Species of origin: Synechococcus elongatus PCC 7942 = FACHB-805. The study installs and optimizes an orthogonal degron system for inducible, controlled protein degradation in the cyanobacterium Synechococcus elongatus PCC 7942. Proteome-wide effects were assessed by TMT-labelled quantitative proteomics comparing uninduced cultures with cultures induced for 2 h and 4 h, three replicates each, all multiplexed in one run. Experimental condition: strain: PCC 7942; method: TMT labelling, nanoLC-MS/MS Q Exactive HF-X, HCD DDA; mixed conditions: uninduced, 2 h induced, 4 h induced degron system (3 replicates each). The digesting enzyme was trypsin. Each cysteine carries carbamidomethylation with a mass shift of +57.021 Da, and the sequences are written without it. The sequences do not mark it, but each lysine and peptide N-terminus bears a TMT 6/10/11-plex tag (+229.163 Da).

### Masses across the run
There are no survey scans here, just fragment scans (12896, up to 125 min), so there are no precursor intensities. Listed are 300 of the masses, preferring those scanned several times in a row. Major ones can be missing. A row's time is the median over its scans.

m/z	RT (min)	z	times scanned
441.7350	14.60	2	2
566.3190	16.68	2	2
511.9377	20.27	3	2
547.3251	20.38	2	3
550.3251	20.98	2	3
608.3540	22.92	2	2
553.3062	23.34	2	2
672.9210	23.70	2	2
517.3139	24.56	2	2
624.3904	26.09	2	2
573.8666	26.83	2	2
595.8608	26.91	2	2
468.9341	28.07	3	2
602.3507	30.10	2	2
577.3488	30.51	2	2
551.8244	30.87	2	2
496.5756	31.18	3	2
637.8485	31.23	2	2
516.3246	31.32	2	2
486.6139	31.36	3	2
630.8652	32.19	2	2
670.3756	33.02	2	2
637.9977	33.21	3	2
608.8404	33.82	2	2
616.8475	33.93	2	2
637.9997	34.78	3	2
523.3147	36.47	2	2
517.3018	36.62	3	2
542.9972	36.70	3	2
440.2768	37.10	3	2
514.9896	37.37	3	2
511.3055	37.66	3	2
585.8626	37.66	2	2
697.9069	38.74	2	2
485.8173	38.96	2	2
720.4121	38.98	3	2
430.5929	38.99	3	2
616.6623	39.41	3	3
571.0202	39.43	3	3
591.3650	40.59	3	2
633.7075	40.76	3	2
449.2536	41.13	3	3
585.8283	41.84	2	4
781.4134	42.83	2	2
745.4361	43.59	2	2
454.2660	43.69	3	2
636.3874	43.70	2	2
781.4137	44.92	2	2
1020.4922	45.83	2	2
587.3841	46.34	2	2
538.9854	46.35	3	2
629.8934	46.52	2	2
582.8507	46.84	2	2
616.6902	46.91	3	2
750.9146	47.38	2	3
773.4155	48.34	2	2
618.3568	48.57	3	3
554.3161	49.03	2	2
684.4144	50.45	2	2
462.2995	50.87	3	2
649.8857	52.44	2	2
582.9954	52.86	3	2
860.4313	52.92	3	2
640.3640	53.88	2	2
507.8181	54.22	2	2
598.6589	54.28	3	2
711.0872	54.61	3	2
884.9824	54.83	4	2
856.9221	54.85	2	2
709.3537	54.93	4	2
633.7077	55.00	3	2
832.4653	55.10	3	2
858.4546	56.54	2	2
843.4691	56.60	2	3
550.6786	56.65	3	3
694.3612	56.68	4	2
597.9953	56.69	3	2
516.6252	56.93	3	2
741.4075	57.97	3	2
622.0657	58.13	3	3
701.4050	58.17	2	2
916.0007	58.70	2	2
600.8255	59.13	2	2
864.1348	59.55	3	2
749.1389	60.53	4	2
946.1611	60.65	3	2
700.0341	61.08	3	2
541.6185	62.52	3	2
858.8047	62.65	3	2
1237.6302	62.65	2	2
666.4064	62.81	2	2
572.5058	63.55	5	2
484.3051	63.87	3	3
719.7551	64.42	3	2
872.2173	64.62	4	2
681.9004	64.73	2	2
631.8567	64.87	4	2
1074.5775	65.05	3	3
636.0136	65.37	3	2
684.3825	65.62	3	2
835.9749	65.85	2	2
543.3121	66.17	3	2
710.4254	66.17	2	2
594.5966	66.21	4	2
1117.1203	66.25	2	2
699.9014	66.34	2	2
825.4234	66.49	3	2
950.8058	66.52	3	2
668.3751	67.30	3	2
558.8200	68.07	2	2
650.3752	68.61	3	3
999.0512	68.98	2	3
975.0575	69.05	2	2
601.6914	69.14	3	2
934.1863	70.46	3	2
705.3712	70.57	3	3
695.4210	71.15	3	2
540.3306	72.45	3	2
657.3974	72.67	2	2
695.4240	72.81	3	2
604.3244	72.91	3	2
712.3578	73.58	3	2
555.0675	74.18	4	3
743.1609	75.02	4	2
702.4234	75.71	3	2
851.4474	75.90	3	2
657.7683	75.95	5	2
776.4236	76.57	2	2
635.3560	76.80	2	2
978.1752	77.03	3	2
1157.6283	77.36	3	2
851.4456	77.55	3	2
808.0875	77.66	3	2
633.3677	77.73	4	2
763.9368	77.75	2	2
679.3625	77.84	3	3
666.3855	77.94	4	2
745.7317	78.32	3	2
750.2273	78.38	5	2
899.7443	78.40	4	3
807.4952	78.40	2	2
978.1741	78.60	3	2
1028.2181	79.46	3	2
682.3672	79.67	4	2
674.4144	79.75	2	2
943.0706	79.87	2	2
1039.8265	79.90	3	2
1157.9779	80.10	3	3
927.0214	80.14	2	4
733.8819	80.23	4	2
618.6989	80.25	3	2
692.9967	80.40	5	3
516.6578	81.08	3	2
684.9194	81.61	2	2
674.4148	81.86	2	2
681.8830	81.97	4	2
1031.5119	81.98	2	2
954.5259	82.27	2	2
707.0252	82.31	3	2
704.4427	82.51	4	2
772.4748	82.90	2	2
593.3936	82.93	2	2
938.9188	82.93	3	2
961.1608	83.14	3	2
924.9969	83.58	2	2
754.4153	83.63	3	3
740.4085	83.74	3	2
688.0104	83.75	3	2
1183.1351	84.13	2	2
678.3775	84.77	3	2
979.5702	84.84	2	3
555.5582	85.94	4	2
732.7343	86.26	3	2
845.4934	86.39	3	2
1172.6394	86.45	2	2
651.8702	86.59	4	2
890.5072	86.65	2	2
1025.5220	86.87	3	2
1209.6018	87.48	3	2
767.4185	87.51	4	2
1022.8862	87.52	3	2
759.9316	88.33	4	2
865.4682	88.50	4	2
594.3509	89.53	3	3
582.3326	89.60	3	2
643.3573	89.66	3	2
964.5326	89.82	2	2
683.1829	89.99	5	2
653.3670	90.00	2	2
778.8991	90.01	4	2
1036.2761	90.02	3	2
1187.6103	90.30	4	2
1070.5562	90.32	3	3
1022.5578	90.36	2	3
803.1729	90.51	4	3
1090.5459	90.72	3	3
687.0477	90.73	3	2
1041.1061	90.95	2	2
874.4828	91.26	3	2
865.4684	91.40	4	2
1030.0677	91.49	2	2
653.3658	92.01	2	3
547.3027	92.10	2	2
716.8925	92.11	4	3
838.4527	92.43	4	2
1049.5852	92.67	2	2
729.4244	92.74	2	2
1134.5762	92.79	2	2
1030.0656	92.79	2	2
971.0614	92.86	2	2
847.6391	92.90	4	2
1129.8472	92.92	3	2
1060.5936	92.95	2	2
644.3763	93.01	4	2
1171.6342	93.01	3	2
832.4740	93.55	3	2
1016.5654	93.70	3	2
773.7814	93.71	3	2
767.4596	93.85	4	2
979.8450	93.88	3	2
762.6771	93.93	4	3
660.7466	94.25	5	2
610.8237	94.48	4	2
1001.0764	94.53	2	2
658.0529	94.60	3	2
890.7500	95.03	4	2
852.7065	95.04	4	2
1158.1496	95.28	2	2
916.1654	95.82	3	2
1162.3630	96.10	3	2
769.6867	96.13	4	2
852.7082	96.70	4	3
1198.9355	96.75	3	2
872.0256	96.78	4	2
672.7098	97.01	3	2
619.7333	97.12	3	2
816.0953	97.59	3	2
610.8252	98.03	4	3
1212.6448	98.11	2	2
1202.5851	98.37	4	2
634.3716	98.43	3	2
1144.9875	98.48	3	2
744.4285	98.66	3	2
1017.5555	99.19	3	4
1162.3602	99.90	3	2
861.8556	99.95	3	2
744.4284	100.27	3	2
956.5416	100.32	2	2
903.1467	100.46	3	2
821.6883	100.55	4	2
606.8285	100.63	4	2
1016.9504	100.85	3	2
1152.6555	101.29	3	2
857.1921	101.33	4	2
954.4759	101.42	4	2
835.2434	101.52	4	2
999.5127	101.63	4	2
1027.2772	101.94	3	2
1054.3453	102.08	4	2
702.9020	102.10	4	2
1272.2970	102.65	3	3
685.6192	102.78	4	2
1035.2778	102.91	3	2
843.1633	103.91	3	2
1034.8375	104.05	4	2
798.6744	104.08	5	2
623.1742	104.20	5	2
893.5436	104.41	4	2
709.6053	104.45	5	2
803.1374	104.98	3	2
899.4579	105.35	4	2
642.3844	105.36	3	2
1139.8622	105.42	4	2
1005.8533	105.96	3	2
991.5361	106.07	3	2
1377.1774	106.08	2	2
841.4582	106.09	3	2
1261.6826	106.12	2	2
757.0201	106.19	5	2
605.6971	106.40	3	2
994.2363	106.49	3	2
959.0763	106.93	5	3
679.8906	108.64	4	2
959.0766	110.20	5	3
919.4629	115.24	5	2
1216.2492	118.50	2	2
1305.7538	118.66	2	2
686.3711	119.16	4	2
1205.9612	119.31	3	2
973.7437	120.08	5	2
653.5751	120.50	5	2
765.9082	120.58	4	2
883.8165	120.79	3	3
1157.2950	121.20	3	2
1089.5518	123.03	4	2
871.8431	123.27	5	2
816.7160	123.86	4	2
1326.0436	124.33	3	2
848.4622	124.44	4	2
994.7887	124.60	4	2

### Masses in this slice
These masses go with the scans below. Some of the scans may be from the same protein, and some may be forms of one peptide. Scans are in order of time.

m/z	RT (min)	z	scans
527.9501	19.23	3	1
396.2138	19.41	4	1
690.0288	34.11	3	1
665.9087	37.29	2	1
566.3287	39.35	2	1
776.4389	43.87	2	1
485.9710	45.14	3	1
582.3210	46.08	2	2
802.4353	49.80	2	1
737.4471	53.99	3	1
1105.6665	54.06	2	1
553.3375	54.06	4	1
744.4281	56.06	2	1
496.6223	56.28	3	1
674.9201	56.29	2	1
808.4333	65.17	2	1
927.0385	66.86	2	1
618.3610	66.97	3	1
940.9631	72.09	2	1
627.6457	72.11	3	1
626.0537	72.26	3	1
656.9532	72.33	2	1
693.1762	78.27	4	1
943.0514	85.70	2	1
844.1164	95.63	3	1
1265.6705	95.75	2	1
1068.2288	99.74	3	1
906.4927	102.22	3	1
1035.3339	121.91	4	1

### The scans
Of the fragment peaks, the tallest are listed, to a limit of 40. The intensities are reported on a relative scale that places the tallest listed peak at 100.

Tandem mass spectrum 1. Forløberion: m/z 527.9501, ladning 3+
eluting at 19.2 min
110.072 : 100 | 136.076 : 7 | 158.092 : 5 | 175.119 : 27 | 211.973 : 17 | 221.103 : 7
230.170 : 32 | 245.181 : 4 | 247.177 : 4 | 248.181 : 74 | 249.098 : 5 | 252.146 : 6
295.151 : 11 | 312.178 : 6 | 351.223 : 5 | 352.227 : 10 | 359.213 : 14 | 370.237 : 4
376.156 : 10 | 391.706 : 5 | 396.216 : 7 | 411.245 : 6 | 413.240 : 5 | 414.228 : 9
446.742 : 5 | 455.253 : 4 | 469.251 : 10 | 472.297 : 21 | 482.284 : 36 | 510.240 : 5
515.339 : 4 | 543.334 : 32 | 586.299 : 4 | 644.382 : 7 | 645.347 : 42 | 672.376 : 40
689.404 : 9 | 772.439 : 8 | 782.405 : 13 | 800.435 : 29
Annotation:
y1 +R	175.119
y2 +H	312.178
y3 +V	411.245
y4 +A	482.284
y5 +Y	645.347
y6 +H	782.405
y6++	391.706
b1 +E	359.213
b2 +L	472.297
b3 +A	543.334
b4 +E	672.376
b5 +Q	800.435
b6++ +H	469.251
b8++ +YA	586.299
y1-NH3	158.092
y2-NH3	295.151
a3	515.339
a4	644.382
a5	772.439
H immonium	110.072
Y immonium	136.076
tag ion	230.170
Leading candidate: ELAEQHYAVHR
Confidence: high, 99%
Not ruled out: -
Protein: Nucleoside diphosphate kinase (ndk, P50590)

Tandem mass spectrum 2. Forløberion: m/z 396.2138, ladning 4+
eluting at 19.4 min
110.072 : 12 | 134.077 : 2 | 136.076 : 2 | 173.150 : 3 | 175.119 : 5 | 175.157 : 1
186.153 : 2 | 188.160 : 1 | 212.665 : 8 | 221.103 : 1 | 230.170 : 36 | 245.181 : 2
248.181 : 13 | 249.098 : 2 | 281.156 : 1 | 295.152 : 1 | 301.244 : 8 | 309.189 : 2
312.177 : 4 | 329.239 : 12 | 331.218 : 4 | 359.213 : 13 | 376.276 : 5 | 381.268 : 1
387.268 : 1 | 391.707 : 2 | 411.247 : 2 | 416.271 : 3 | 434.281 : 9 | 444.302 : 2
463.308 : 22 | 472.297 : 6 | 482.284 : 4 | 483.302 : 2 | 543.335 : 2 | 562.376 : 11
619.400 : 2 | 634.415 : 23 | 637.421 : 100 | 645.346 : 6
Same neutral mass as scan 1, in a different charge state and at about the same time. Recurring here: scan 1's b2, b3, y1, y2, y3, y4, y5 and y6++.
Annotation:
y1 +R	175.119
y2 +H	312.177
y3 +V	411.247
y4 +A	482.284
y5 +Y	645.346
y6++ +H	391.707
b1 +E	359.213
b2 +L	472.297
b3 +A	543.335
y2-NH3	295.152
a1	331.218
a2	444.302
H immonium	110.072
Y immonium	136.076
tag ion	230.170
Leading candidate: ELAEQHYAVHR
Confidence: high, 99%
Not ruled out: -
Protein: Nucleoside diphosphate kinase (ndk, P50590)

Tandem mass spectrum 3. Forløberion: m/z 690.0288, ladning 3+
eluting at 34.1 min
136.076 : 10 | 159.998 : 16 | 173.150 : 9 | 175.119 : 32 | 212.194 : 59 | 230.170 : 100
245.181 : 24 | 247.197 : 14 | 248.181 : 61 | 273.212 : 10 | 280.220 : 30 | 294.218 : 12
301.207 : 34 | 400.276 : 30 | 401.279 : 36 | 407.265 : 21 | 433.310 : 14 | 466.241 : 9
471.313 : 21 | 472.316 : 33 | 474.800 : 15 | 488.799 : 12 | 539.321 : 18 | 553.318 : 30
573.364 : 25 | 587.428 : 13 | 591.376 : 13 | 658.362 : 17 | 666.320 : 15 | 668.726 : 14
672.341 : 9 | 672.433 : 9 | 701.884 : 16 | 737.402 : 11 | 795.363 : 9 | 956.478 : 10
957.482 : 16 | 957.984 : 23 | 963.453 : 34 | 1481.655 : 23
Annotation:
y1 +R	175.119
y3 +QY	466.241
y5 +AE	666.320
y6 +E	795.363
y8 +PA	963.453
y12	1481.655
b1 +K	587.428
b1++	294.218
b3++ +PE	407.265
b4++ +Y	488.799
b5++ +E	553.318
b8++ +PAE	701.884
b9++ +A	737.402
Y immonium	136.076
tag ion	230.170
Leading candidate: KPEYEPAEAEQYR
Confidence: high, 99%
Not ruled out: -
Protein: DUF4335 domain-containing protein (Synpcc7942_2456, Q31KD3)

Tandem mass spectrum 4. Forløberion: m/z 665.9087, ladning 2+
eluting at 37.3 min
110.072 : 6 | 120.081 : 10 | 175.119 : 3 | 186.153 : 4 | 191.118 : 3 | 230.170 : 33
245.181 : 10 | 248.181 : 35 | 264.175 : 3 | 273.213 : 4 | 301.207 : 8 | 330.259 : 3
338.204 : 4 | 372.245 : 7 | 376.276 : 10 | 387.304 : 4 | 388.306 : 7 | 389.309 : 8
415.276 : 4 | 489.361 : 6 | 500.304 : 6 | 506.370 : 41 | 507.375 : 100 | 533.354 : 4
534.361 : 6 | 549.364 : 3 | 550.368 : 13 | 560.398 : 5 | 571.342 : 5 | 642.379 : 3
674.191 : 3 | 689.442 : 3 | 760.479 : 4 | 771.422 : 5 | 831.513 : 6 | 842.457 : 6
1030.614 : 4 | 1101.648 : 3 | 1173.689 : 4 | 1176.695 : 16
Annotation:
y1 +K	376.276
y2 +L	489.361
y3 +A	560.398
y4 +E	689.442
y5 +A	760.479
y6 +A	831.513
y8 +AQ	1030.614
b1 +A	301.207
b2 +A	372.245
b3 +Q	500.304
b4 +A	571.342
b5 +A	642.379
b6 +E	771.422
b7 +A	842.457
a1	273.213
tag ion	230.170
Leading candidate: AAQAAEALK
Confidence: high, 99%
Not ruled out: -
Protein: Acetyl-coenzyme A carboxylase carboxyl transferase subunit alpha (accA, Q54766)

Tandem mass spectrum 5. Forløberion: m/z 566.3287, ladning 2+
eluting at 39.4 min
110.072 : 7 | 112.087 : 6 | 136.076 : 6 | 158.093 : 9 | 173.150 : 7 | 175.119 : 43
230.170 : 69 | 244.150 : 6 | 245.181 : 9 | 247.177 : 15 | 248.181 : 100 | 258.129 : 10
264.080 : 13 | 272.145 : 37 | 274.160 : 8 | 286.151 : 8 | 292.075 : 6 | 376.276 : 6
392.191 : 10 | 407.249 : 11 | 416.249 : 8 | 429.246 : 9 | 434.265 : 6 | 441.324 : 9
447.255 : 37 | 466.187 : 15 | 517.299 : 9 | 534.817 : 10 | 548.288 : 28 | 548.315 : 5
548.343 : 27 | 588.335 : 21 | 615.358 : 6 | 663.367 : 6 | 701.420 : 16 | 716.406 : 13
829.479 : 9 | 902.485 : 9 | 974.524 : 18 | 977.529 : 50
Annotation:
y1 +R	175.119
y5	615.358
y6 +T	716.406
b1 +W	416.249
b2 +T	517.299
b3 +A	588.335
b4 +L	701.420
b5 +Q	829.479
y1-NH3	158.093
y2-NH3	286.151
R-NH3 immonium	112.087
tag ion	230.170
Leading candidate: WTALQQR
Confidence: high, 99%
Not ruled out: -
Protein: DUF3887 domain-containing protein (Synpcc7942_0593, Q31QP4)

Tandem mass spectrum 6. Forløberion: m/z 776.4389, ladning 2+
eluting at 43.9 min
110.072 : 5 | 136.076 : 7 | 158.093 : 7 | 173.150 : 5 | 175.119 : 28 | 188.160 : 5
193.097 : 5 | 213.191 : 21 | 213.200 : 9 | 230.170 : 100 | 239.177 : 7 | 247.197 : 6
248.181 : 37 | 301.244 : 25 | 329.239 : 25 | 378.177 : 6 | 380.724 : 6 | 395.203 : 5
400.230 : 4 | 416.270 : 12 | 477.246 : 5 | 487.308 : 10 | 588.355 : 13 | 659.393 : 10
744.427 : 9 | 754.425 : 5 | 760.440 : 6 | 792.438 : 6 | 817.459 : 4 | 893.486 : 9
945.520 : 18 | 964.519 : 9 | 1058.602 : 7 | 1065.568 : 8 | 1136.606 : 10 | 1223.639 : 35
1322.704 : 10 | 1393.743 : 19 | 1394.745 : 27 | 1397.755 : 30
Annotation:
y1 +R	175.119
y3 +GY	395.203
y7	792.438
y8 +T	893.486
y9 +A	964.519
y10 +T	1065.568
y11 +A	1136.606
y12 +S	1223.639
b1 +V	329.239
b2 +S	416.270
b3 +A	487.308
b4 +T	588.355
b5 +A	659.393
b6 +T	760.440
b7 +G	817.459
b8 +Q	945.520
b9 +I	1058.602
y1-NH3	158.093
y3-NH3	378.177
y4-NH3	477.246
a1	301.244
Y immonium	136.076
tag ion	230.170
Leading candidate: VSATATGQIVGYR
Confidence: high, 99%
Not ruled out: -
Protein: DUF4335 domain-containing protein (Synpcc7942_2456, Q31KD3)

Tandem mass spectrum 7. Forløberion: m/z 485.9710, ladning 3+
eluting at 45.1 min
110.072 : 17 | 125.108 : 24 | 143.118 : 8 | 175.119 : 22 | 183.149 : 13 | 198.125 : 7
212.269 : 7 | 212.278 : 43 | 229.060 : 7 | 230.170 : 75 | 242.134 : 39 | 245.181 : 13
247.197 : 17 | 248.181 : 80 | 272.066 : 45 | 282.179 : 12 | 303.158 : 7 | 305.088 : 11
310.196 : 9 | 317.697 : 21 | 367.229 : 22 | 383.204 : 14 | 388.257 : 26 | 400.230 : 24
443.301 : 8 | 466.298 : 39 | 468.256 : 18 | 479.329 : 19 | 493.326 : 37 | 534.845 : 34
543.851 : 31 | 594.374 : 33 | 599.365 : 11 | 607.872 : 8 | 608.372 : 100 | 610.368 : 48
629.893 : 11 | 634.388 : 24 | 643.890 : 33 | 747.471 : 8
Annotation:
y1 +R	175.119
y3 +PQ	400.230
y5 +PL	610.368
b1 +H	367.229
b2 +V	466.298
b3++ +P	282.179
b4 +A	634.388
b4++	317.697
b5 +L	747.471
y3-NH3	383.204
H immonium	110.072
tag ion	230.170
Leading candidate: HVPALVPLPQR
Confidence: high, 99%
Not ruled out: -
Protein: DUF4335 domain-containing protein (Synpcc7942_2456, Q31KD3)

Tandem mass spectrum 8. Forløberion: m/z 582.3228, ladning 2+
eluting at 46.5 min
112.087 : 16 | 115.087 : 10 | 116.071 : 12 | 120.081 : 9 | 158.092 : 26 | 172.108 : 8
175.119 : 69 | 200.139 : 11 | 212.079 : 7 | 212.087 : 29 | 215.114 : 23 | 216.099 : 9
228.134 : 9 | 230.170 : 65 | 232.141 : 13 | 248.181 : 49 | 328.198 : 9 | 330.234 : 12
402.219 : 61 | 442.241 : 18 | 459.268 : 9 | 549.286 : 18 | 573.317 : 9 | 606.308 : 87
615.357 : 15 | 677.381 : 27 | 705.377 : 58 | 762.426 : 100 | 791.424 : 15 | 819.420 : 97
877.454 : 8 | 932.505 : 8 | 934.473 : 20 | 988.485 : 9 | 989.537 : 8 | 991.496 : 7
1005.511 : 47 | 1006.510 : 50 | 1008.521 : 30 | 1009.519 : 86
Annotation:
y1 +R	175.119
y2 +G	232.141
y4 +NI	459.268
y6 +GV	615.357
y7 +F	762.426
y8 +D	877.454
b2 +GD	402.219
b3 +F	549.286
b4 +G	606.308
b5 +V	705.377
b6 +N	819.420
b7 +I	932.505
y1-NH3	158.092
y2-NH3	215.114
y3-NH3	328.198
y4-NH3	442.241
a5	677.381
a6	791.424
precursor-H2O++	573.317
int NI-CO	200.139
int NI	228.134
R-NH3 immonium	112.087
F immonium	120.081
tag ion	230.170
Leading candidate: GDFGVNIGR
Confidence: high, 99%
Not ruled out: -
Protein: Nucleoside diphosphate kinase (ndk, P50590)

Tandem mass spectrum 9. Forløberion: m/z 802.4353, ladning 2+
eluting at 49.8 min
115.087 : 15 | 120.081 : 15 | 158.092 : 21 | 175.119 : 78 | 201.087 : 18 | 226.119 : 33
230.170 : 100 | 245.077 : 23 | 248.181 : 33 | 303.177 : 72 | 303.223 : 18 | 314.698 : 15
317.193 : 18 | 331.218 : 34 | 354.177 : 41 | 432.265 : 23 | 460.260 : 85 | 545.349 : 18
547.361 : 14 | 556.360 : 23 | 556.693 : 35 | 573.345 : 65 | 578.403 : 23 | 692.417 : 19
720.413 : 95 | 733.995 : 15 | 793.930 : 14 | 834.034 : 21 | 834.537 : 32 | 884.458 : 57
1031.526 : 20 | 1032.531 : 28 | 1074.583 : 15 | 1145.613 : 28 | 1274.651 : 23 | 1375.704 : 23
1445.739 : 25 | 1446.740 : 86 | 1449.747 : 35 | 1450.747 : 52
Annotation:
y1 +R	175.119
y2 +Q	303.177
y7	884.458
y8 +F	1031.526
b1 +T	331.218
b2 +E	460.260
b3 +L	573.345
b4 +F	720.413
y1-NH3	158.092
a1	303.223
a2	432.265
a3	545.349
a4	692.417
precursor-NH3++	793.930
int PQ	226.119
int PQQ	354.177
F immonium	120.081
tag ion	230.170
Leading candidate: TELFPQQVEQR
Confidence: high, 99%
Not ruled out: -
Protein: DUF3887 domain-containing protein (Synpcc7942_0593, Q31QP4)

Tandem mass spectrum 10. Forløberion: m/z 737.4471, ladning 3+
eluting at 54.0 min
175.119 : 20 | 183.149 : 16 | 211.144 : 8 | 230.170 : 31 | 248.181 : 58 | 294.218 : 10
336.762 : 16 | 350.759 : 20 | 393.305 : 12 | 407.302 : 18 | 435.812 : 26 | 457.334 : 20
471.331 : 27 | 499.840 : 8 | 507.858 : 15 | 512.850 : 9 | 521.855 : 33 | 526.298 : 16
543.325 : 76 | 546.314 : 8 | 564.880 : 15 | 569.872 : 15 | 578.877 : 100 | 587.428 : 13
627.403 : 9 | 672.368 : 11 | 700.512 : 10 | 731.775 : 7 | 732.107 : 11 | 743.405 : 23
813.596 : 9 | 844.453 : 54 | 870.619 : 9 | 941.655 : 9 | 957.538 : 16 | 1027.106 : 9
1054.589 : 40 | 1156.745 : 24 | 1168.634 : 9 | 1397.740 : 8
Annotation:
y1 +R	175.119
y5	543.325
y6 +E	672.368
y7 +A	743.405
y8 +T	844.453
y9 +L	957.538
y10 +P	1054.589
y11 +N	1168.634
y14 +GAT	1397.740
b1 +K	587.428
b1++	294.218
b2 +L	700.512
b2++	350.759
b3 +I	813.596
b3++	407.302
b4 +G	870.619
b4++	435.812
b5 +A	941.655
b5++	471.331
b6++ +T	521.855
b7 +N	1156.745
b7++	578.877
b8++ +P	627.403
y5-NH3	526.298
b6-H2O++	512.850
b7-H2O++	569.872
precursor-NH3+++	731.775
int PL-CO	183.149
int PL	211.144
tag ion	230.170
precursor-NH3+++ M+1	732.107
Leading candidate: KLIGATNPLTAEPGTIR
Confidence: high, 99%
Not ruled out: -
Protein: Nucleoside diphosphate kinase (ndk, P50590)

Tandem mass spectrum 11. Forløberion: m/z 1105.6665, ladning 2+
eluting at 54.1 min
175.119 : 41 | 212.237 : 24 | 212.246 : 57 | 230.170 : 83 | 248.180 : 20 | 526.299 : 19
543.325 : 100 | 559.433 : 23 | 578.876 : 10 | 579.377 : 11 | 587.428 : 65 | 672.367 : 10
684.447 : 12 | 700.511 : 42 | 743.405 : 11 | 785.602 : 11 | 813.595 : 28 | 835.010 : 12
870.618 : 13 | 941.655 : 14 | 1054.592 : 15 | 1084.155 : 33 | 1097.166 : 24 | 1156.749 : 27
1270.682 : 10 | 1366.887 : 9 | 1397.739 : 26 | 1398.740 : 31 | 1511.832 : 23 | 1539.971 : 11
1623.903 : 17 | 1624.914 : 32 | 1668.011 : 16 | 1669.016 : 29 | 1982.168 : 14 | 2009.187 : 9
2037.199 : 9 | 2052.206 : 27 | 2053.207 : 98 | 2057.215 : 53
The same neutral mass as scan 10, at another charge and at about the same time. Recurring here: that scan's b5, b7, y1, y5, y6, y7, y10 and y14.
Annotation:
y1 +R	175.119
y5	543.325
y6 +E	672.367
y7 +A	743.405
y10 +PLT	1054.592
y14	1397.739
y16 +LI	1623.903
b1 +K	587.428
b2 +L	700.511
b3 +I	813.595
b4 +G	870.618
b5 +A	941.655
b7 +TN	1156.749
b9 +PL	1366.887
b12 +TAE	1668.011
y5-NH3	526.299
a1	559.433
a3	785.602
tag ion	230.170
y14 M+1	1398.740
y16 M+1	1624.914
b12 M+1	1669.016
Leading candidate: KLIGATNPLTAEPGTIR
Confidence: high, 99%
Not ruled out: -
Protein: Nucleoside diphosphate kinase (ndk, P50590)

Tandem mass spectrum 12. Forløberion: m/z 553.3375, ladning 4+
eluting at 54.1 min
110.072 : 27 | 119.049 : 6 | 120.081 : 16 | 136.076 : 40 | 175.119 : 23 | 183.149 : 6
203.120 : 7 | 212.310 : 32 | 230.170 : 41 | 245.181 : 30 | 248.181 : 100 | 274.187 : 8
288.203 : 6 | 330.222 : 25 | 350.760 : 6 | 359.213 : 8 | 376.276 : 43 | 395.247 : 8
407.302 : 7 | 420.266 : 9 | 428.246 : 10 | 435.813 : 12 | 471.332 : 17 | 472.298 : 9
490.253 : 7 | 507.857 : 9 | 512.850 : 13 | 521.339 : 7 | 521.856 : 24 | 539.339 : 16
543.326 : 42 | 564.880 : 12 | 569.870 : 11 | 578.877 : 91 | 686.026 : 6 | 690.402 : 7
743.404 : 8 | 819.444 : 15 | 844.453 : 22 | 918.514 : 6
The same neutral mass as scan 10, in a different charge state and at about the same time. The peaks in common include that scan's b4++, b5++, b6++, b7++, y1, y5, y7 and y8.
Annotation:
y1 +R	175.119
y2 +I	288.203
y5 +PGT	543.326
y7 +AE	743.404
y8 +T	844.453
b2++ +KL	350.760
b3++ +I	407.302
b4++ +G	435.813
b5++ +A	471.332
b6++ +T	521.856
b7++ +N	578.877
b6-H2O++	512.850
b7-H2O++	569.870
tag ion	230.170
Leading candidate: KLIGATNPLTAEPGTIR
Confidence: high, 99%
Not ruled out: -
Protein: Nucleoside diphosphate kinase (ndk, P50590)

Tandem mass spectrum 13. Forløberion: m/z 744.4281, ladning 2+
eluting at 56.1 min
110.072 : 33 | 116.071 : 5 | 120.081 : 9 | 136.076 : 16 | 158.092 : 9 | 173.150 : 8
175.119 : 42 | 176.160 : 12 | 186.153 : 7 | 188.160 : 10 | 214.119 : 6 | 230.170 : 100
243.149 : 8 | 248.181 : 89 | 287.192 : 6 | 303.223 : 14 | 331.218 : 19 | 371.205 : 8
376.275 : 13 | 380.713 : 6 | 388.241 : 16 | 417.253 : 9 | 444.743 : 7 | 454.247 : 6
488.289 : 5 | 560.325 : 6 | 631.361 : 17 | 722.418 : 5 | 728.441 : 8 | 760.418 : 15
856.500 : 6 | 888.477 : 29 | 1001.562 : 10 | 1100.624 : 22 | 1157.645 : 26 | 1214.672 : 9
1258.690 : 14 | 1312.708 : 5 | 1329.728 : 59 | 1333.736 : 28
Annotation:
y1 +R	175.119
y6	728.441
y7 +Q	856.500
y10 +GPF	1157.645
b1 +T	331.218
b2 +G	388.241
b5 +PFQ	760.418
b6 +Q	888.477
b7 +I	1001.562
b8 +V	1100.624
b9 +N	1214.672
y1-NH3	158.092
y3-NH3	371.205
a1	303.223
F immonium	120.081
tag ion	230.170
Leading candidate: TGPFQQIVNVR
Confidence: high, 99%
Not ruled out: -
Protein: DUF3887 domain-containing protein (Synpcc7942_0593, Q31QP4)

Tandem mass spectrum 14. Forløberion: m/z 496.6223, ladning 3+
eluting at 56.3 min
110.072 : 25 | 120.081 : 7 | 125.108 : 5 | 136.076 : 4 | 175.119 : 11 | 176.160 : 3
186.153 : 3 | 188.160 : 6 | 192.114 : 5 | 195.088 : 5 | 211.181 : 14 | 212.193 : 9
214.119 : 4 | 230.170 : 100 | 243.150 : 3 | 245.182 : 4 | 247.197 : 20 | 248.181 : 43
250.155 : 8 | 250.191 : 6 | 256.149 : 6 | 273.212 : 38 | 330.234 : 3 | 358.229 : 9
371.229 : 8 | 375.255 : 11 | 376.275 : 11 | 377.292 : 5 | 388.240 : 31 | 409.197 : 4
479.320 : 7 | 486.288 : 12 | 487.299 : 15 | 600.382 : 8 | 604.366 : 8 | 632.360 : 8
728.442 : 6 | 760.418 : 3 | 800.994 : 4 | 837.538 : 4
The same neutral mass as scan 13, at another charge and at about the same time. Shared peaks include scan 13's b2, b5, y1 and y6.
Annotation:
y1 +R	175.119
y4 +VNV	487.299
y5 +I	600.382
y6 +Q	728.442
b2 +TG	388.240
b4 +PF	632.360
b5 +Q	760.418
a4	604.366
F immonium	120.081
tag ion	230.170
Leading candidate: TGPFQQIVNVR
Confidence: high, 99%
Not ruled out: -
Protein: DUF3887 domain-containing protein (Synpcc7942_0593, Q31QP4)

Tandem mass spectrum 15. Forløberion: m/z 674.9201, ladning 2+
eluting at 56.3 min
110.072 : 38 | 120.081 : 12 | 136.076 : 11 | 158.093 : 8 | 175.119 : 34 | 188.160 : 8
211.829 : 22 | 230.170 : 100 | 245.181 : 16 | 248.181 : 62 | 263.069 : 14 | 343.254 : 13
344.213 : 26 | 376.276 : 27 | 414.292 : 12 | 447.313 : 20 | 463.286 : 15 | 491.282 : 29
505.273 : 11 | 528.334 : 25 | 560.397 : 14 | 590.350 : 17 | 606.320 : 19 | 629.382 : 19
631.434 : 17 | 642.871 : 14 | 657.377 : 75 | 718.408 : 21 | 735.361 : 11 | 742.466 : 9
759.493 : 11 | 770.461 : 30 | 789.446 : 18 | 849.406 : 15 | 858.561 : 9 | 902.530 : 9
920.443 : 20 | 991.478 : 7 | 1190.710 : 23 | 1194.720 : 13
Annotation:
y1 +K	376.276
y2 +A	447.313
y3 +L	560.397
y4 +A	631.434
y5 +Q	759.493
y6 +V	858.561
b1 +N	344.213
b2 +F	491.282
b3 +V	590.350
b4 +Q	718.408
b5 +A	789.446
b6 +L	902.530
y5-NH3	742.466
a2	463.286
F immonium	120.081
tag ion	230.170
Leading candidate: NFVQALAK
Confidence: high, 99%
Not ruled out: -
Protein: DUF3887 domain-containing protein (Synpcc7942_0593, Q31QP4)
Likely interfering peptide: LANELM[Oxidation]DAANETGSSVR [z=3] - y1 175.119, b2 414.292, y5 505.273, b3 528.334, y6 606.320, b4 657.377, y7 735.361, b5 770.461, y8 849.406, y9 920.443, y10 991.478

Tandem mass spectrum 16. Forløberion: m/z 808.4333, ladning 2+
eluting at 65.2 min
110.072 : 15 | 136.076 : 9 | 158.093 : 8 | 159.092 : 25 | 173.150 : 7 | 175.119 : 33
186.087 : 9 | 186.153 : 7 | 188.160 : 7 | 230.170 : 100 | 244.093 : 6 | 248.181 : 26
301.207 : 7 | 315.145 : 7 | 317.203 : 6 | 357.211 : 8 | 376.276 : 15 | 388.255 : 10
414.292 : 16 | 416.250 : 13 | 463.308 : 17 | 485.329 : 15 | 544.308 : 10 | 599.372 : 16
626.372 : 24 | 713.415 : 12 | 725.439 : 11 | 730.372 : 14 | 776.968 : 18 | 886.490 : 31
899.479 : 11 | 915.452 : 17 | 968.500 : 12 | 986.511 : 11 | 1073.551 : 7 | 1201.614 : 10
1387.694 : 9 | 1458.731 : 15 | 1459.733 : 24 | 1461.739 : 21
Annotation:
y1 +R	175.119
y7	886.490
b1 +W	416.250
b2 +Q	544.308
b4 +AD	730.372
b6 +GQ	915.452
y1-NH3	158.093
a1	388.255
int ADG	244.093
W immonium	159.092
tag ion	230.170
Leading candidate: WQADGQWQVLR
Confidence: high, 99%
Not ruled out: -
Protein: L-threonylcarbamoyladenylate synthase (Synpcc7942_1864, Q31M25)

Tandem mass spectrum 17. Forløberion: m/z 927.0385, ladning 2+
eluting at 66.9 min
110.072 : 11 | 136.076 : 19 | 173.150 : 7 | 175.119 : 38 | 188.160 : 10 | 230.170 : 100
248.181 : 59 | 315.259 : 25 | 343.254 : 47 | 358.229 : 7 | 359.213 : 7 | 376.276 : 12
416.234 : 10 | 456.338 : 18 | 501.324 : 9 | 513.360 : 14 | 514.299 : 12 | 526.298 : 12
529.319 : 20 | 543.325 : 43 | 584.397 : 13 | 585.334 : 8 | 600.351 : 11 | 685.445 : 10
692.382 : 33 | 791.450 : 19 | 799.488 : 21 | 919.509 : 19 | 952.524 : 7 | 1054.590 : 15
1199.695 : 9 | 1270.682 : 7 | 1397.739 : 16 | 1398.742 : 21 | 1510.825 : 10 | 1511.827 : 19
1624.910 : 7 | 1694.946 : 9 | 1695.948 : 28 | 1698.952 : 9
Relative to scan 11, this peptide measures about 357.26 Da lighter. The peaks in common include that scan's y1, y5, y10 and y14. Shifted by that mass: that scan's b2 to 343.254 (b1 here), b3 to 456.338 (b2 here), b4 to 513.360 (b3 here), b5 to 584.397 (b4 here), b7 to 799.488 (b6 here).
Annotation:
y1 +R	175.119
y5	543.325
y10	1054.590
y14	1397.739
y15 +I	1510.825
b1 +L	343.254
b2 +I	456.338
b3 +G	513.360
b4 +A	584.397
b5 +T	685.445
b6 +N	799.488
y5-NH3	526.298
a1	315.259
tag ion	230.170
y14 M+1	1398.742
Leading candidate: LIGATNPLTAEPGTIR
Confidence: high, 99%
Not ruled out: -
Protein: Nucleoside diphosphate kinase (ndk, P50590)

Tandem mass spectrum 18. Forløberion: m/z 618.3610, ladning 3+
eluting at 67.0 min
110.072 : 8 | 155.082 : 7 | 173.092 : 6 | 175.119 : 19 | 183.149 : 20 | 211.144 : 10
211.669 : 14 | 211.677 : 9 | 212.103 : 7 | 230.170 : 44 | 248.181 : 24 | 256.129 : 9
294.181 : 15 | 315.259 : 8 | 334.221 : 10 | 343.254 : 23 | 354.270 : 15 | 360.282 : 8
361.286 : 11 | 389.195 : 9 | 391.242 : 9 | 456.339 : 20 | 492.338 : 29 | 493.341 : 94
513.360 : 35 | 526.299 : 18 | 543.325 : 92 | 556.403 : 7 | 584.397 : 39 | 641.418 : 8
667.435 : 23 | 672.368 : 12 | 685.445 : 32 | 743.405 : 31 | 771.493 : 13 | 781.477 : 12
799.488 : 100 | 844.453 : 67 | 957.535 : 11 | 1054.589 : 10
Same neutral mass as scan 17, in a different charge state and at about the same time. Recurring here: that scan's b2, b3, b4, b5, b6, y1, y5 and y10.
Annotation:
y1 +R	175.119
y5	543.325
y6 +E	672.368
y7 +A	743.405
y8 +T	844.453
y9 +L	957.535
y10 +P	1054.589
b1 +L	343.254
b2 +I	456.339
b3 +G	513.360
b4 +A	584.397
b5 +T	685.445
b6 +N	799.488
y5-NH3	526.299
b5-H2O	667.435
b6-H2O	781.477
a1	315.259
a4	556.403
a6	771.493
int PG	155.082
int AT	173.092
int PL-CO	183.149
int PL	211.144
int NP	212.103
int PGT	256.129
tag ion	230.170
Leading candidate: LIGATNPLTAEPGTIR
Confidence: high, 99%
Not ruled out: -
Protein: Nucleoside diphosphate kinase (ndk, P50590)

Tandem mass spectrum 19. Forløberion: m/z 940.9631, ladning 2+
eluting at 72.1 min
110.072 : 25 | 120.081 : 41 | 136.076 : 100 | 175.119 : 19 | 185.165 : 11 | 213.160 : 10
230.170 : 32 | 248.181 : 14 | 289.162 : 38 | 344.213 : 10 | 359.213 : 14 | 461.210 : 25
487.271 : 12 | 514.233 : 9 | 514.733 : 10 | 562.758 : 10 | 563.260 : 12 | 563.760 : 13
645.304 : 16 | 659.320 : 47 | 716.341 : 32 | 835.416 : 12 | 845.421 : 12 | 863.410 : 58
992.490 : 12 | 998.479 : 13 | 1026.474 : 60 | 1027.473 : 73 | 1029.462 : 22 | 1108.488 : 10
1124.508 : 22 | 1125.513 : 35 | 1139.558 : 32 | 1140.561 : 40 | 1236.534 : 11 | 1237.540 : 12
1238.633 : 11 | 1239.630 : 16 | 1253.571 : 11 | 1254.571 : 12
Annotation:
y1 +R	175.119
y2 +N	289.162
y4 +GD	461.210
b1 +N	344.213
b4 +ADD	645.304
b6 +SL	845.421
b7 +F	992.490
F immonium	120.081
tag ion	230.170
Leading candidate: NADDSLFISLDGDNR
Confidence: high, 99%
Not ruled out: -
Protein: DUF3887 domain-containing protein (Synpcc7942_0593, Q31QP4)

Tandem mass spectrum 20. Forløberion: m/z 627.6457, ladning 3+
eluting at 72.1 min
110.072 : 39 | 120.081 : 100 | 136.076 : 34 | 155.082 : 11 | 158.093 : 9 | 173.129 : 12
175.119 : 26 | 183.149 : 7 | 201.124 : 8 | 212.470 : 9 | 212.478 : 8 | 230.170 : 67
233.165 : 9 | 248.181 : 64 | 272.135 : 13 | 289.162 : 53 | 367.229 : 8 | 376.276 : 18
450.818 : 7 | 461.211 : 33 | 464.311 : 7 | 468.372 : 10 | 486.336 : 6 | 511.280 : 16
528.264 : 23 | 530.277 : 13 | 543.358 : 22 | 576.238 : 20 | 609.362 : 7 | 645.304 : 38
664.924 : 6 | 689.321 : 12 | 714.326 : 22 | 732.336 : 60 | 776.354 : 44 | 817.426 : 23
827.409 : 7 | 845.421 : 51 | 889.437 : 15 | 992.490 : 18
Same neutral mass as scan 19, in a different charge state and at about the same time. Shared peaks include that scan's b4, b6, b7, y1, y2 and y4.
Annotation:
y1 +R	175.119
y2 +N	289.162
y4 +GD	461.211
y5 +D	576.238
y6 +L	689.321
y7 +S	776.354
y8 +I	889.437
b3 +NAD	530.277
b4 +D	645.304
b5 +S	732.336
b6 +L	845.421
b7 +F	992.490
y1-NH3	158.093
y2-NH3	272.135
b5-H2O	714.326
b6-H2O	827.409
a6	817.426
int SL-CO	173.129
int SL	201.124
F immonium	120.081
tag ion	230.170
Leading candidate: NADDSLFISLDGDNR
Confidence: high, 99%
Not ruled out: -
Protein: DUF3887 domain-containing protein (Synpcc7942_0593, Q31QP4)

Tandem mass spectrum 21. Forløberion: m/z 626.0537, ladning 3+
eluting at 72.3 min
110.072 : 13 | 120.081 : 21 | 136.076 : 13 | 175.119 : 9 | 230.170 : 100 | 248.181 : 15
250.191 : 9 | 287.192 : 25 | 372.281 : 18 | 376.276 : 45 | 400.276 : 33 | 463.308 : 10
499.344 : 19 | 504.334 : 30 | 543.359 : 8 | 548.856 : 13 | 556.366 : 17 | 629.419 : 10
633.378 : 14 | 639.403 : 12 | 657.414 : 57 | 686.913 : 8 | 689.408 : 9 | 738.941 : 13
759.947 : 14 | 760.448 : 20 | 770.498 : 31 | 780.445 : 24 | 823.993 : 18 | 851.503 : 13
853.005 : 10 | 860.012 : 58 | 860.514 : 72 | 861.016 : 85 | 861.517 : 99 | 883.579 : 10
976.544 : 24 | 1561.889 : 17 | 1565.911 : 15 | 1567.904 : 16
Annotation:
y1 +K	376.276
y2 +Q	504.334
y3 +E	633.378
y4 +F	780.445
y10++	689.408
y11++ +V	738.941
b1 +G	287.192
b2 +L	400.276
b3 +V	499.344
b4 +G	556.366
b5 +T	657.414
b6 +I	770.498
b7 +I	883.579
b9++ +GR	548.856
b11++ +FE	686.913
y6-NH3	976.544
b5-H2O	639.403
a2	372.281
a5	629.419
F immonium	120.081
tag ion	230.170
Leading candidate: GLVGTIIGRFEQK
Confidence: high, 99%
Not ruled out: -
Protein: Nucleoside diphosphate kinase (ndk, P50590)

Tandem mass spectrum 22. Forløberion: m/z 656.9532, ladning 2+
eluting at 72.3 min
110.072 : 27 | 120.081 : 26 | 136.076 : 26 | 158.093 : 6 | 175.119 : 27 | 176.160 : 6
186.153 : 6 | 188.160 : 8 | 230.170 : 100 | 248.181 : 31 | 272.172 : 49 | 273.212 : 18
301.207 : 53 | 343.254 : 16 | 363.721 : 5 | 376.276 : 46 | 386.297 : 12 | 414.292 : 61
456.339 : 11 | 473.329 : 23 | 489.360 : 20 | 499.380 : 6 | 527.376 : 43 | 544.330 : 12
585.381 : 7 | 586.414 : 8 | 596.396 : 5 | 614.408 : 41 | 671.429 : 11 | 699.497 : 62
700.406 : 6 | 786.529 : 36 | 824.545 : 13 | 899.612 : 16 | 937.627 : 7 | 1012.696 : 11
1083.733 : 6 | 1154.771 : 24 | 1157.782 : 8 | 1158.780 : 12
Annotation:
y1 +K	376.276
y2 +L	489.360
y4 +PL	699.497
y5 +S	786.529
y6 +L	899.612
y7 +L	1012.696
b1 +A	301.207
b2 +L	414.292
b3 +L	527.376
b4 +S	614.408
b6 +PL	824.545
b7 +L	937.627
b4-H2O	596.396
a1	273.212
a2	386.297
a3	499.380
a4	586.414
tag ion	230.170
Leading candidate: ALLSPLLK
Confidence: high, 99%
Not ruled out: -
Protein: DUF3887 domain-containing protein (Synpcc7942_0593, Q31QP4)

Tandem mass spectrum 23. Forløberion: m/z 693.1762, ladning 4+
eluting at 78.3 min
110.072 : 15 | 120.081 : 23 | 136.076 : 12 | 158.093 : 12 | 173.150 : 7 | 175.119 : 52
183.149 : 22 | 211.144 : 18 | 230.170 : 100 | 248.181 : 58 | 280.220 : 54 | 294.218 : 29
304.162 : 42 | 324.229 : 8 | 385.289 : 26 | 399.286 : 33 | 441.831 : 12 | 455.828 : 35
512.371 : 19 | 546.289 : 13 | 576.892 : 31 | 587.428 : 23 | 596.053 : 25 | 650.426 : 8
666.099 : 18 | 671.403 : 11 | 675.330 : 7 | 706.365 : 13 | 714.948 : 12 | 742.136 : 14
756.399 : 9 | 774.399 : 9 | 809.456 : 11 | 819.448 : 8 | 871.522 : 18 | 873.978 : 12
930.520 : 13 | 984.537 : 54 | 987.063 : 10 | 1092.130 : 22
Annotation:
y1 +R	175.119
y2 +E	304.162
y4 +LE	546.289
y5 +E	675.330
y6 +V	774.399
y8 +PL	984.537
y9++ +K	671.403
y11++ +FE	809.456
y12++ +E	873.978
y13++ +L	930.520
y14++ +L	987.063
y16++ +PI	1092.130
b1 +K	587.428
b1++	294.218
b3++ +PI	399.286
b4++ +L	455.828
b5++ +L	512.371
b6++ +E	576.892
b7++ +F	650.426
b8++ +E	714.948
b9+++ +K	596.053
b11+++ +PL	666.099
b13+++ +VE	742.136
y1-NH3	158.093
int PI-CO	183.149
int PI	211.144
int PIL	324.229
F immonium	120.081
tag ion	230.170
Leading candidate: KPILLEFEKPLVELEER
Confidence: high, 99%
Not ruled out: -
Protein: Acetyl-coenzyme A carboxylase carboxyl transferase subunit alpha (accA, Q54766)

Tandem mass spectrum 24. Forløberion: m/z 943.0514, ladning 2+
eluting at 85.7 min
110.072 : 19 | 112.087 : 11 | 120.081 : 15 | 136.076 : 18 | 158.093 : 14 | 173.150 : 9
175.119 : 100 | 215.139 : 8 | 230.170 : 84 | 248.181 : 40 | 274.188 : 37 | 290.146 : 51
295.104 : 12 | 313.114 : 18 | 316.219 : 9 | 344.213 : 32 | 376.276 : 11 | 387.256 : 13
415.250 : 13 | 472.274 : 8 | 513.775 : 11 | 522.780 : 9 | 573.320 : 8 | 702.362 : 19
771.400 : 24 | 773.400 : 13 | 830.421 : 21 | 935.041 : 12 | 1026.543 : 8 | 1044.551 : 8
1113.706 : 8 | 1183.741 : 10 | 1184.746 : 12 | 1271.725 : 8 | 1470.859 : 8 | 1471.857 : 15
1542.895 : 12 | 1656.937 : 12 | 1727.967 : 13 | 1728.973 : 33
Annotation:
y1 +R	175.119
y2 +V	274.188
y11	1183.741
y14 +GTE	1470.859
b1 +N	344.213
b2 +A	415.250
b3 +G	472.274
b4 +T	573.320
b5 +E	702.362
b6 +A	773.400
b7 +G	830.421
b9 +IT	1044.551
y1-NH3	158.093
b9-H2O	1026.543
a1	316.219
a2	387.256
int IT	215.139
R-NH3 immonium	112.087
tag ion	230.170
y11 M+1	1184.746
Leading candidate: NAGTEAGITLLLVEVR
Confidence: high, 99%
Not ruled out: -
Protein: DUF3887 domain-containing protein (Synpcc7942_0593, Q31QP4)

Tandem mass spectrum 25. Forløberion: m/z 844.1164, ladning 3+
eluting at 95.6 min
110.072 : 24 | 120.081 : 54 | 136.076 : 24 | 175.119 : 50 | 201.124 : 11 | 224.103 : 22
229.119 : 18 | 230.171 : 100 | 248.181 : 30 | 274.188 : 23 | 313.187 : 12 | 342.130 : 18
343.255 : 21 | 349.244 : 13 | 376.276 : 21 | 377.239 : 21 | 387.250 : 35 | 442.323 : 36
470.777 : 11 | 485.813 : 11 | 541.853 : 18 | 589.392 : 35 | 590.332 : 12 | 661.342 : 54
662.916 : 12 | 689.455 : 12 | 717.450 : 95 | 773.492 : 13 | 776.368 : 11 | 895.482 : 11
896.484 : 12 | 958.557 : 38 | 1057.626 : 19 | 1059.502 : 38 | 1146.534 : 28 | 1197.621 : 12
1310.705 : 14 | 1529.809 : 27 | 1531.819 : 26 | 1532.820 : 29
Annotation:
y1 +R	175.119
y2 +V	274.188
y6	661.342
y7 +D	776.368
y9 +PW	1059.502
y10 +S	1146.534
b1 +I	343.255
b2 +V	442.323
b3 +F	589.392
b4 +Q	717.450
b7 +PSG	958.557
b8 +V	1057.626
a4	689.455
int VE-CO	201.124
int VE	229.119
F immonium	120.081
tag ion	230.171
Leading candidate: IVFQPSGVVEVSPWDGWGSVR
Confidence: high, 99%
Not ruled out: -
Protein: DUF4335 domain-containing protein (Synpcc7942_2456, Q31KD3)

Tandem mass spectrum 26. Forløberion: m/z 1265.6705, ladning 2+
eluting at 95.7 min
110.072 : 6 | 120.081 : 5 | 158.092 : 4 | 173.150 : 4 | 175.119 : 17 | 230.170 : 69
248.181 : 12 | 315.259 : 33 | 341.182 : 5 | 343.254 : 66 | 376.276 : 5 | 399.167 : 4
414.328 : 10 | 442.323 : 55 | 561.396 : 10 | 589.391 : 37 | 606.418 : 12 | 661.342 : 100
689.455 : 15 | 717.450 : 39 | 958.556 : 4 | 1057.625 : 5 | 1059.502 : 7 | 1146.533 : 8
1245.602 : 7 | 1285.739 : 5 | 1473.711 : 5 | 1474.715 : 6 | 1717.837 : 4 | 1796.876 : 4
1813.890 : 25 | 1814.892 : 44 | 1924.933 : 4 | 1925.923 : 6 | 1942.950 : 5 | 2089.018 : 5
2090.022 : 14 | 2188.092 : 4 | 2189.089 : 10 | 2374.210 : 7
The same neutral mass as scan 25, at another charge and at about the same time. Shared peaks include scan 25's b3, b4, b7, b8, y1, y6, y9 and y10.
Annotation:
y1 +R	175.119
y6	661.342
y9 +PWD	1059.502
y10 +S	1146.533
y11 +V	1245.602
y13 +VE	1473.711
y17	1813.890
y19 +FQ	2089.018
y20 +V	2188.092
b1 +I	343.254
b2 +V	442.323
b3 +F	589.391
b4 +Q	717.450
b7 +PSG	958.556
b8 +V	1057.625
b10 +VE	1285.739
y1-NH3	158.092
y17-NH3	1796.876
y18-NH3	1924.933
a1	315.259
a2	414.328
a3	561.396
a4	689.455
int PSGV	341.182
int PWD	399.167
F immonium	120.081
tag ion	230.170
y13 M+1	1474.715
y17 M+1	1814.892
y18-NH3 M+1	1925.923
y20 M+1	2189.089
Leading candidate: IVFQPSGVVEVSPWDGWGSVR
Confidence: high, 99%
Not ruled out: -
Protein: DUF4335 domain-containing protein (Synpcc7942_2456, Q31KD3)

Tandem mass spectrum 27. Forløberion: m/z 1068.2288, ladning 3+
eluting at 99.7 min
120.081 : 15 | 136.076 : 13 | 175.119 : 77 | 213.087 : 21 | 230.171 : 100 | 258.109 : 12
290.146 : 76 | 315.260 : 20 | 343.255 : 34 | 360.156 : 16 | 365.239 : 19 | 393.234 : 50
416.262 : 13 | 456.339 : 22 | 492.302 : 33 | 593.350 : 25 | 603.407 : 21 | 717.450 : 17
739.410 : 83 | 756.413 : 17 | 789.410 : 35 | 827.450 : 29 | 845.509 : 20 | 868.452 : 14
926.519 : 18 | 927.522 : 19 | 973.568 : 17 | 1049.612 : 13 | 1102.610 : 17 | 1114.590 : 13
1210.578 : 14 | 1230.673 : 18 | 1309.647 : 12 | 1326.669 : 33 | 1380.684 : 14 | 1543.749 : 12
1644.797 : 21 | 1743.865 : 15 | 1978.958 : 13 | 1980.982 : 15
Annotation:
y1 +R	175.119
y4 +AVA	416.262
y7 +PPE	739.410
y8 +E	868.452
y10 +FV	1114.590
y12 +PD	1326.669
b1 +L	343.255
b2 +L	456.339
b3 +F	603.407
b4 +N	717.450
b5 +Q	845.509
b6 +Q	973.568
b7 +E	1102.610
b8 +Q	1230.673
y12-NH3	1309.647
a1	315.260
int PD	213.087
int QE	258.109
int PDF	360.156
F immonium	120.081
Y immonium	136.076
tag ion	230.171
Leading candidate: LLFNQQEQVVGYDLPDFVEPPEAVAR
Confidence: high, 99%
Not ruled out: -
Protein: DUF3887 domain-containing protein (Synpcc7942_0593, Q31QP4)
Likely interfering peptide: YVTYAVFTGDASILDDR [z=2] - y2 290.146, b2 492.302, b3 593.350, b4 756.413, y7 789.410, b5 827.450, b6 926.519

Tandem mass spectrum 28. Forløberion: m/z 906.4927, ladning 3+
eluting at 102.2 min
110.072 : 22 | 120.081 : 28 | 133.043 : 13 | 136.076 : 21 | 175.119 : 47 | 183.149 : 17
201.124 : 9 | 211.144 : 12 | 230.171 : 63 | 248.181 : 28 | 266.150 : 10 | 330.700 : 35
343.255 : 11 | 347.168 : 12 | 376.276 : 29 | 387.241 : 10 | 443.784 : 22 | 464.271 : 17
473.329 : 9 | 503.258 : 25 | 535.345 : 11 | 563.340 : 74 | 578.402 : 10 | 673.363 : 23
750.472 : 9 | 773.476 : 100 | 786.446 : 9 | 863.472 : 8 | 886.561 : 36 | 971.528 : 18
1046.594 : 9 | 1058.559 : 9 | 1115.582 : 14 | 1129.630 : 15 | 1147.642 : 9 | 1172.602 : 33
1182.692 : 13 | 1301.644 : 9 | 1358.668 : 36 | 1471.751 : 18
Annotation:
y1 +R	175.119
y3 +GD	347.168
y5 +GV	503.258
y7 +GI	673.363
y8 +L	786.446
y11 +GGA	971.528
y12 +S	1058.559
y13 +G	1115.582
y14 +G	1172.602
y15 +E	1301.644
y16 +G	1358.668
y17 +I	1471.751
b2 +FS	464.271
b3 +V	563.340
b5 +PI	773.476
b6 +L	886.561
b7 +C	1046.594
b8 +T	1147.642
b8-H2O	1129.630
a3	535.345
int PI-CO	183.149
int TV	201.124
int PI	211.144
F immonium	120.081
C(cam) immonium	133.043
tag ion	230.171
Leading candidate: FSVPILCTVIGEGGSGGALGIGVGDR
Confidence: high, 99%
Not ruled out: -
Protein: Acetyl-coenzyme A carboxylase carboxyl transferase subunit alpha (accA, Q54766)

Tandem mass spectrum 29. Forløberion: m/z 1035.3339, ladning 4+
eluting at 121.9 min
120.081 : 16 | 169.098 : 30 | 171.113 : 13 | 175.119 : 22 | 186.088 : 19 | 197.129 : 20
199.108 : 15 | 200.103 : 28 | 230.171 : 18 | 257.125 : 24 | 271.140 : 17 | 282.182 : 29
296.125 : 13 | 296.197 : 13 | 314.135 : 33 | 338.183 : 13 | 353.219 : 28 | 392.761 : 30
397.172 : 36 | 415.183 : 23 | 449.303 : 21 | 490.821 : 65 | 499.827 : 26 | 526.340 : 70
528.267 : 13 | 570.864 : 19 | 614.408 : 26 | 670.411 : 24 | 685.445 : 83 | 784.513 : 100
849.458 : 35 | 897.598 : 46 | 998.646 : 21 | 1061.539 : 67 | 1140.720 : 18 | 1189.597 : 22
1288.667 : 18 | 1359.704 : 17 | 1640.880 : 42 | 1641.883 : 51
Annotation:
y1 +R	175.119
y2 +Y	338.183
y7	849.458
y9 +PD	1061.539
y10 +Q	1189.597
y11 +V	1288.667
y12 +A	1359.704
y15 +PAL	1640.880
b4	614.408
b5 +A	685.445
b6 +V	784.513
b7 +I	897.598
b8 +T	998.646
b10 +AA	1140.720
int PA	169.098
int AV	171.113
int GQ	186.088
int PT	199.108
int AQ	200.103
int QAG	257.125
int AAQ	271.140
int LPA	282.182
int PTD-H2O	296.125
int PTD	314.135
int PALA	353.219
int PTDT	415.183
int PTDTL	528.267
F immonium	120.081
tag ion	230.171
y15 M+1	1641.883
Leading candidate: LSLAAVITAAQAGQVISFPTDTLPALAVQPDQAAQIYR
Confidence: fairly high, 90%
Not ruled out: -
Protein: L-threonylcarbamoyladenylate synthase (Synpcc7942_1864, Q31M25)

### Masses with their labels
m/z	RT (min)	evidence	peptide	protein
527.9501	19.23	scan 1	ELAEQHYAVHR	ndk
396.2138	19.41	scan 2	ELAEQHYAVHR	ndk
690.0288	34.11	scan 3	KPEYEPAEAEQYR	DUF4335 domain-containing protein (Q31KD3)
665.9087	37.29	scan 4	AAQAAEALK	accA
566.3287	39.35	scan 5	WTALQQR	DUF3887 domain-containing protein (Q31QP4)
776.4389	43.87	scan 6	VSATATGQIVGYR	DUF4335 domain-containing protein (Q31KD3)
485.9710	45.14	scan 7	HVPALVPLPQR	DUF4335 domain-containing protein (Q31KD3)
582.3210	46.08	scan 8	GDFGVNIGR	ndk
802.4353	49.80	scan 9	TELFPQQVEQR	DUF3887 domain-containing protein (Q31QP4)
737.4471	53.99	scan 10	KLIGATNPLTAEPGTIR	ndk
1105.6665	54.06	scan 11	KLIGATNPLTAEPGTIR	ndk
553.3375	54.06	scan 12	KLIGATNPLTAEPGTIR	ndk
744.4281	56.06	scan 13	TGPFQQIVNVR	DUF3887 domain-containing protein (Q31QP4)
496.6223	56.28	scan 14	TGPFQQIVNVR	DUF3887 domain-containing protein (Q31QP4)
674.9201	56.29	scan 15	NFVQALAK	DUF3887 domain-containing protein (Q31QP4)
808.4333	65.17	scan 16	WQADGQWQVLR	L-threonylcarbamoyladenylate synthase (Q31M25)
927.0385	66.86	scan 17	LIGATNPLTAEPGTIR	ndk
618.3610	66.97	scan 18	LIGATNPLTAEPGTIR	ndk
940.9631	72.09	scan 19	NADDSLFISLDGDNR	DUF3887 domain-containing protein (Q31QP4)
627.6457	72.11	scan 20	NADDSLFISLDGDNR	DUF3887 domain-containing protein (Q31QP4)
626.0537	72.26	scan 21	GLVGTIIGRFEQK	ndk
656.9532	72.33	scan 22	ALLSPLLK	DUF3887 domain-containing protein (Q31QP4)
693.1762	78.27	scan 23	KPILLEFEKPLVELEER	accA
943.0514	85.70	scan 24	NAGTEAGITLLLVEVR	DUF3887 domain-containing protein (Q31QP4)
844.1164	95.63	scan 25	IVFQPSGVVEVSPWDGWGSVR	DUF4335 domain-containing protein (Q31KD3)
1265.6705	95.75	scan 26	IVFQPSGVVEVSPWDGWGSVR	DUF4335 domain-containing protein (Q31KD3)
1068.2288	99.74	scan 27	LLFNQQEQVVGYDLPDFVEPPEAVAR	DUF3887 domain-containing protein (Q31QP4)
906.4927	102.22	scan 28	FSVPILCTVIGEGGSGGALGIGVGDR	accA
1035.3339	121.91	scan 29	LSLAAVITAAQAGQVISFPTDTLPALAVQPDQAAQIYR	L-threonylcarbamoyladenylate synthase (Q31M25)

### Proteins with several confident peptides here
- Scans 1, 2, 8, 10, 11, 12, 17, 18 and 21: 5 peptides of Nucleoside diphosphate kinase (ndk, P50590). These scans cover residues 16-28, 43-53 and 86-111 of its 149 residues.
- Scans 3, 6, 7, 25 and 26: 4 peptides of DUF4335 domain-containing protein (Synpcc7942_2456, Q31KD3). These scans cover residues 145-155, 238-263 and 296-316 of its 316 residues.
- Scans 4, 23 and 28: 3 peptides of Acetyl-coenzyme A carboxylase carboxyl transferase subunit alpha (accA, Q54766). These scans cover residues 8-24, 194-219 and 247-255 of its 327 residues.
- Scans 5, 9, 13, 14, 15, 19, 20, 22, 24 and 27: 8 peptides of DUF3887 domain-containing protein (Synpcc7942_0593, Q31QP4). These scans cover residues 127-160, 168-220 and 223-237 of its 250 residues.
- Scans 16 and 29: 2 peptides of L-threonylcarbamoyladenylate synthase (Synpcc7942_1864, Q31M25). These scans cover residues 4-41 and 176-186 of its 195 residues.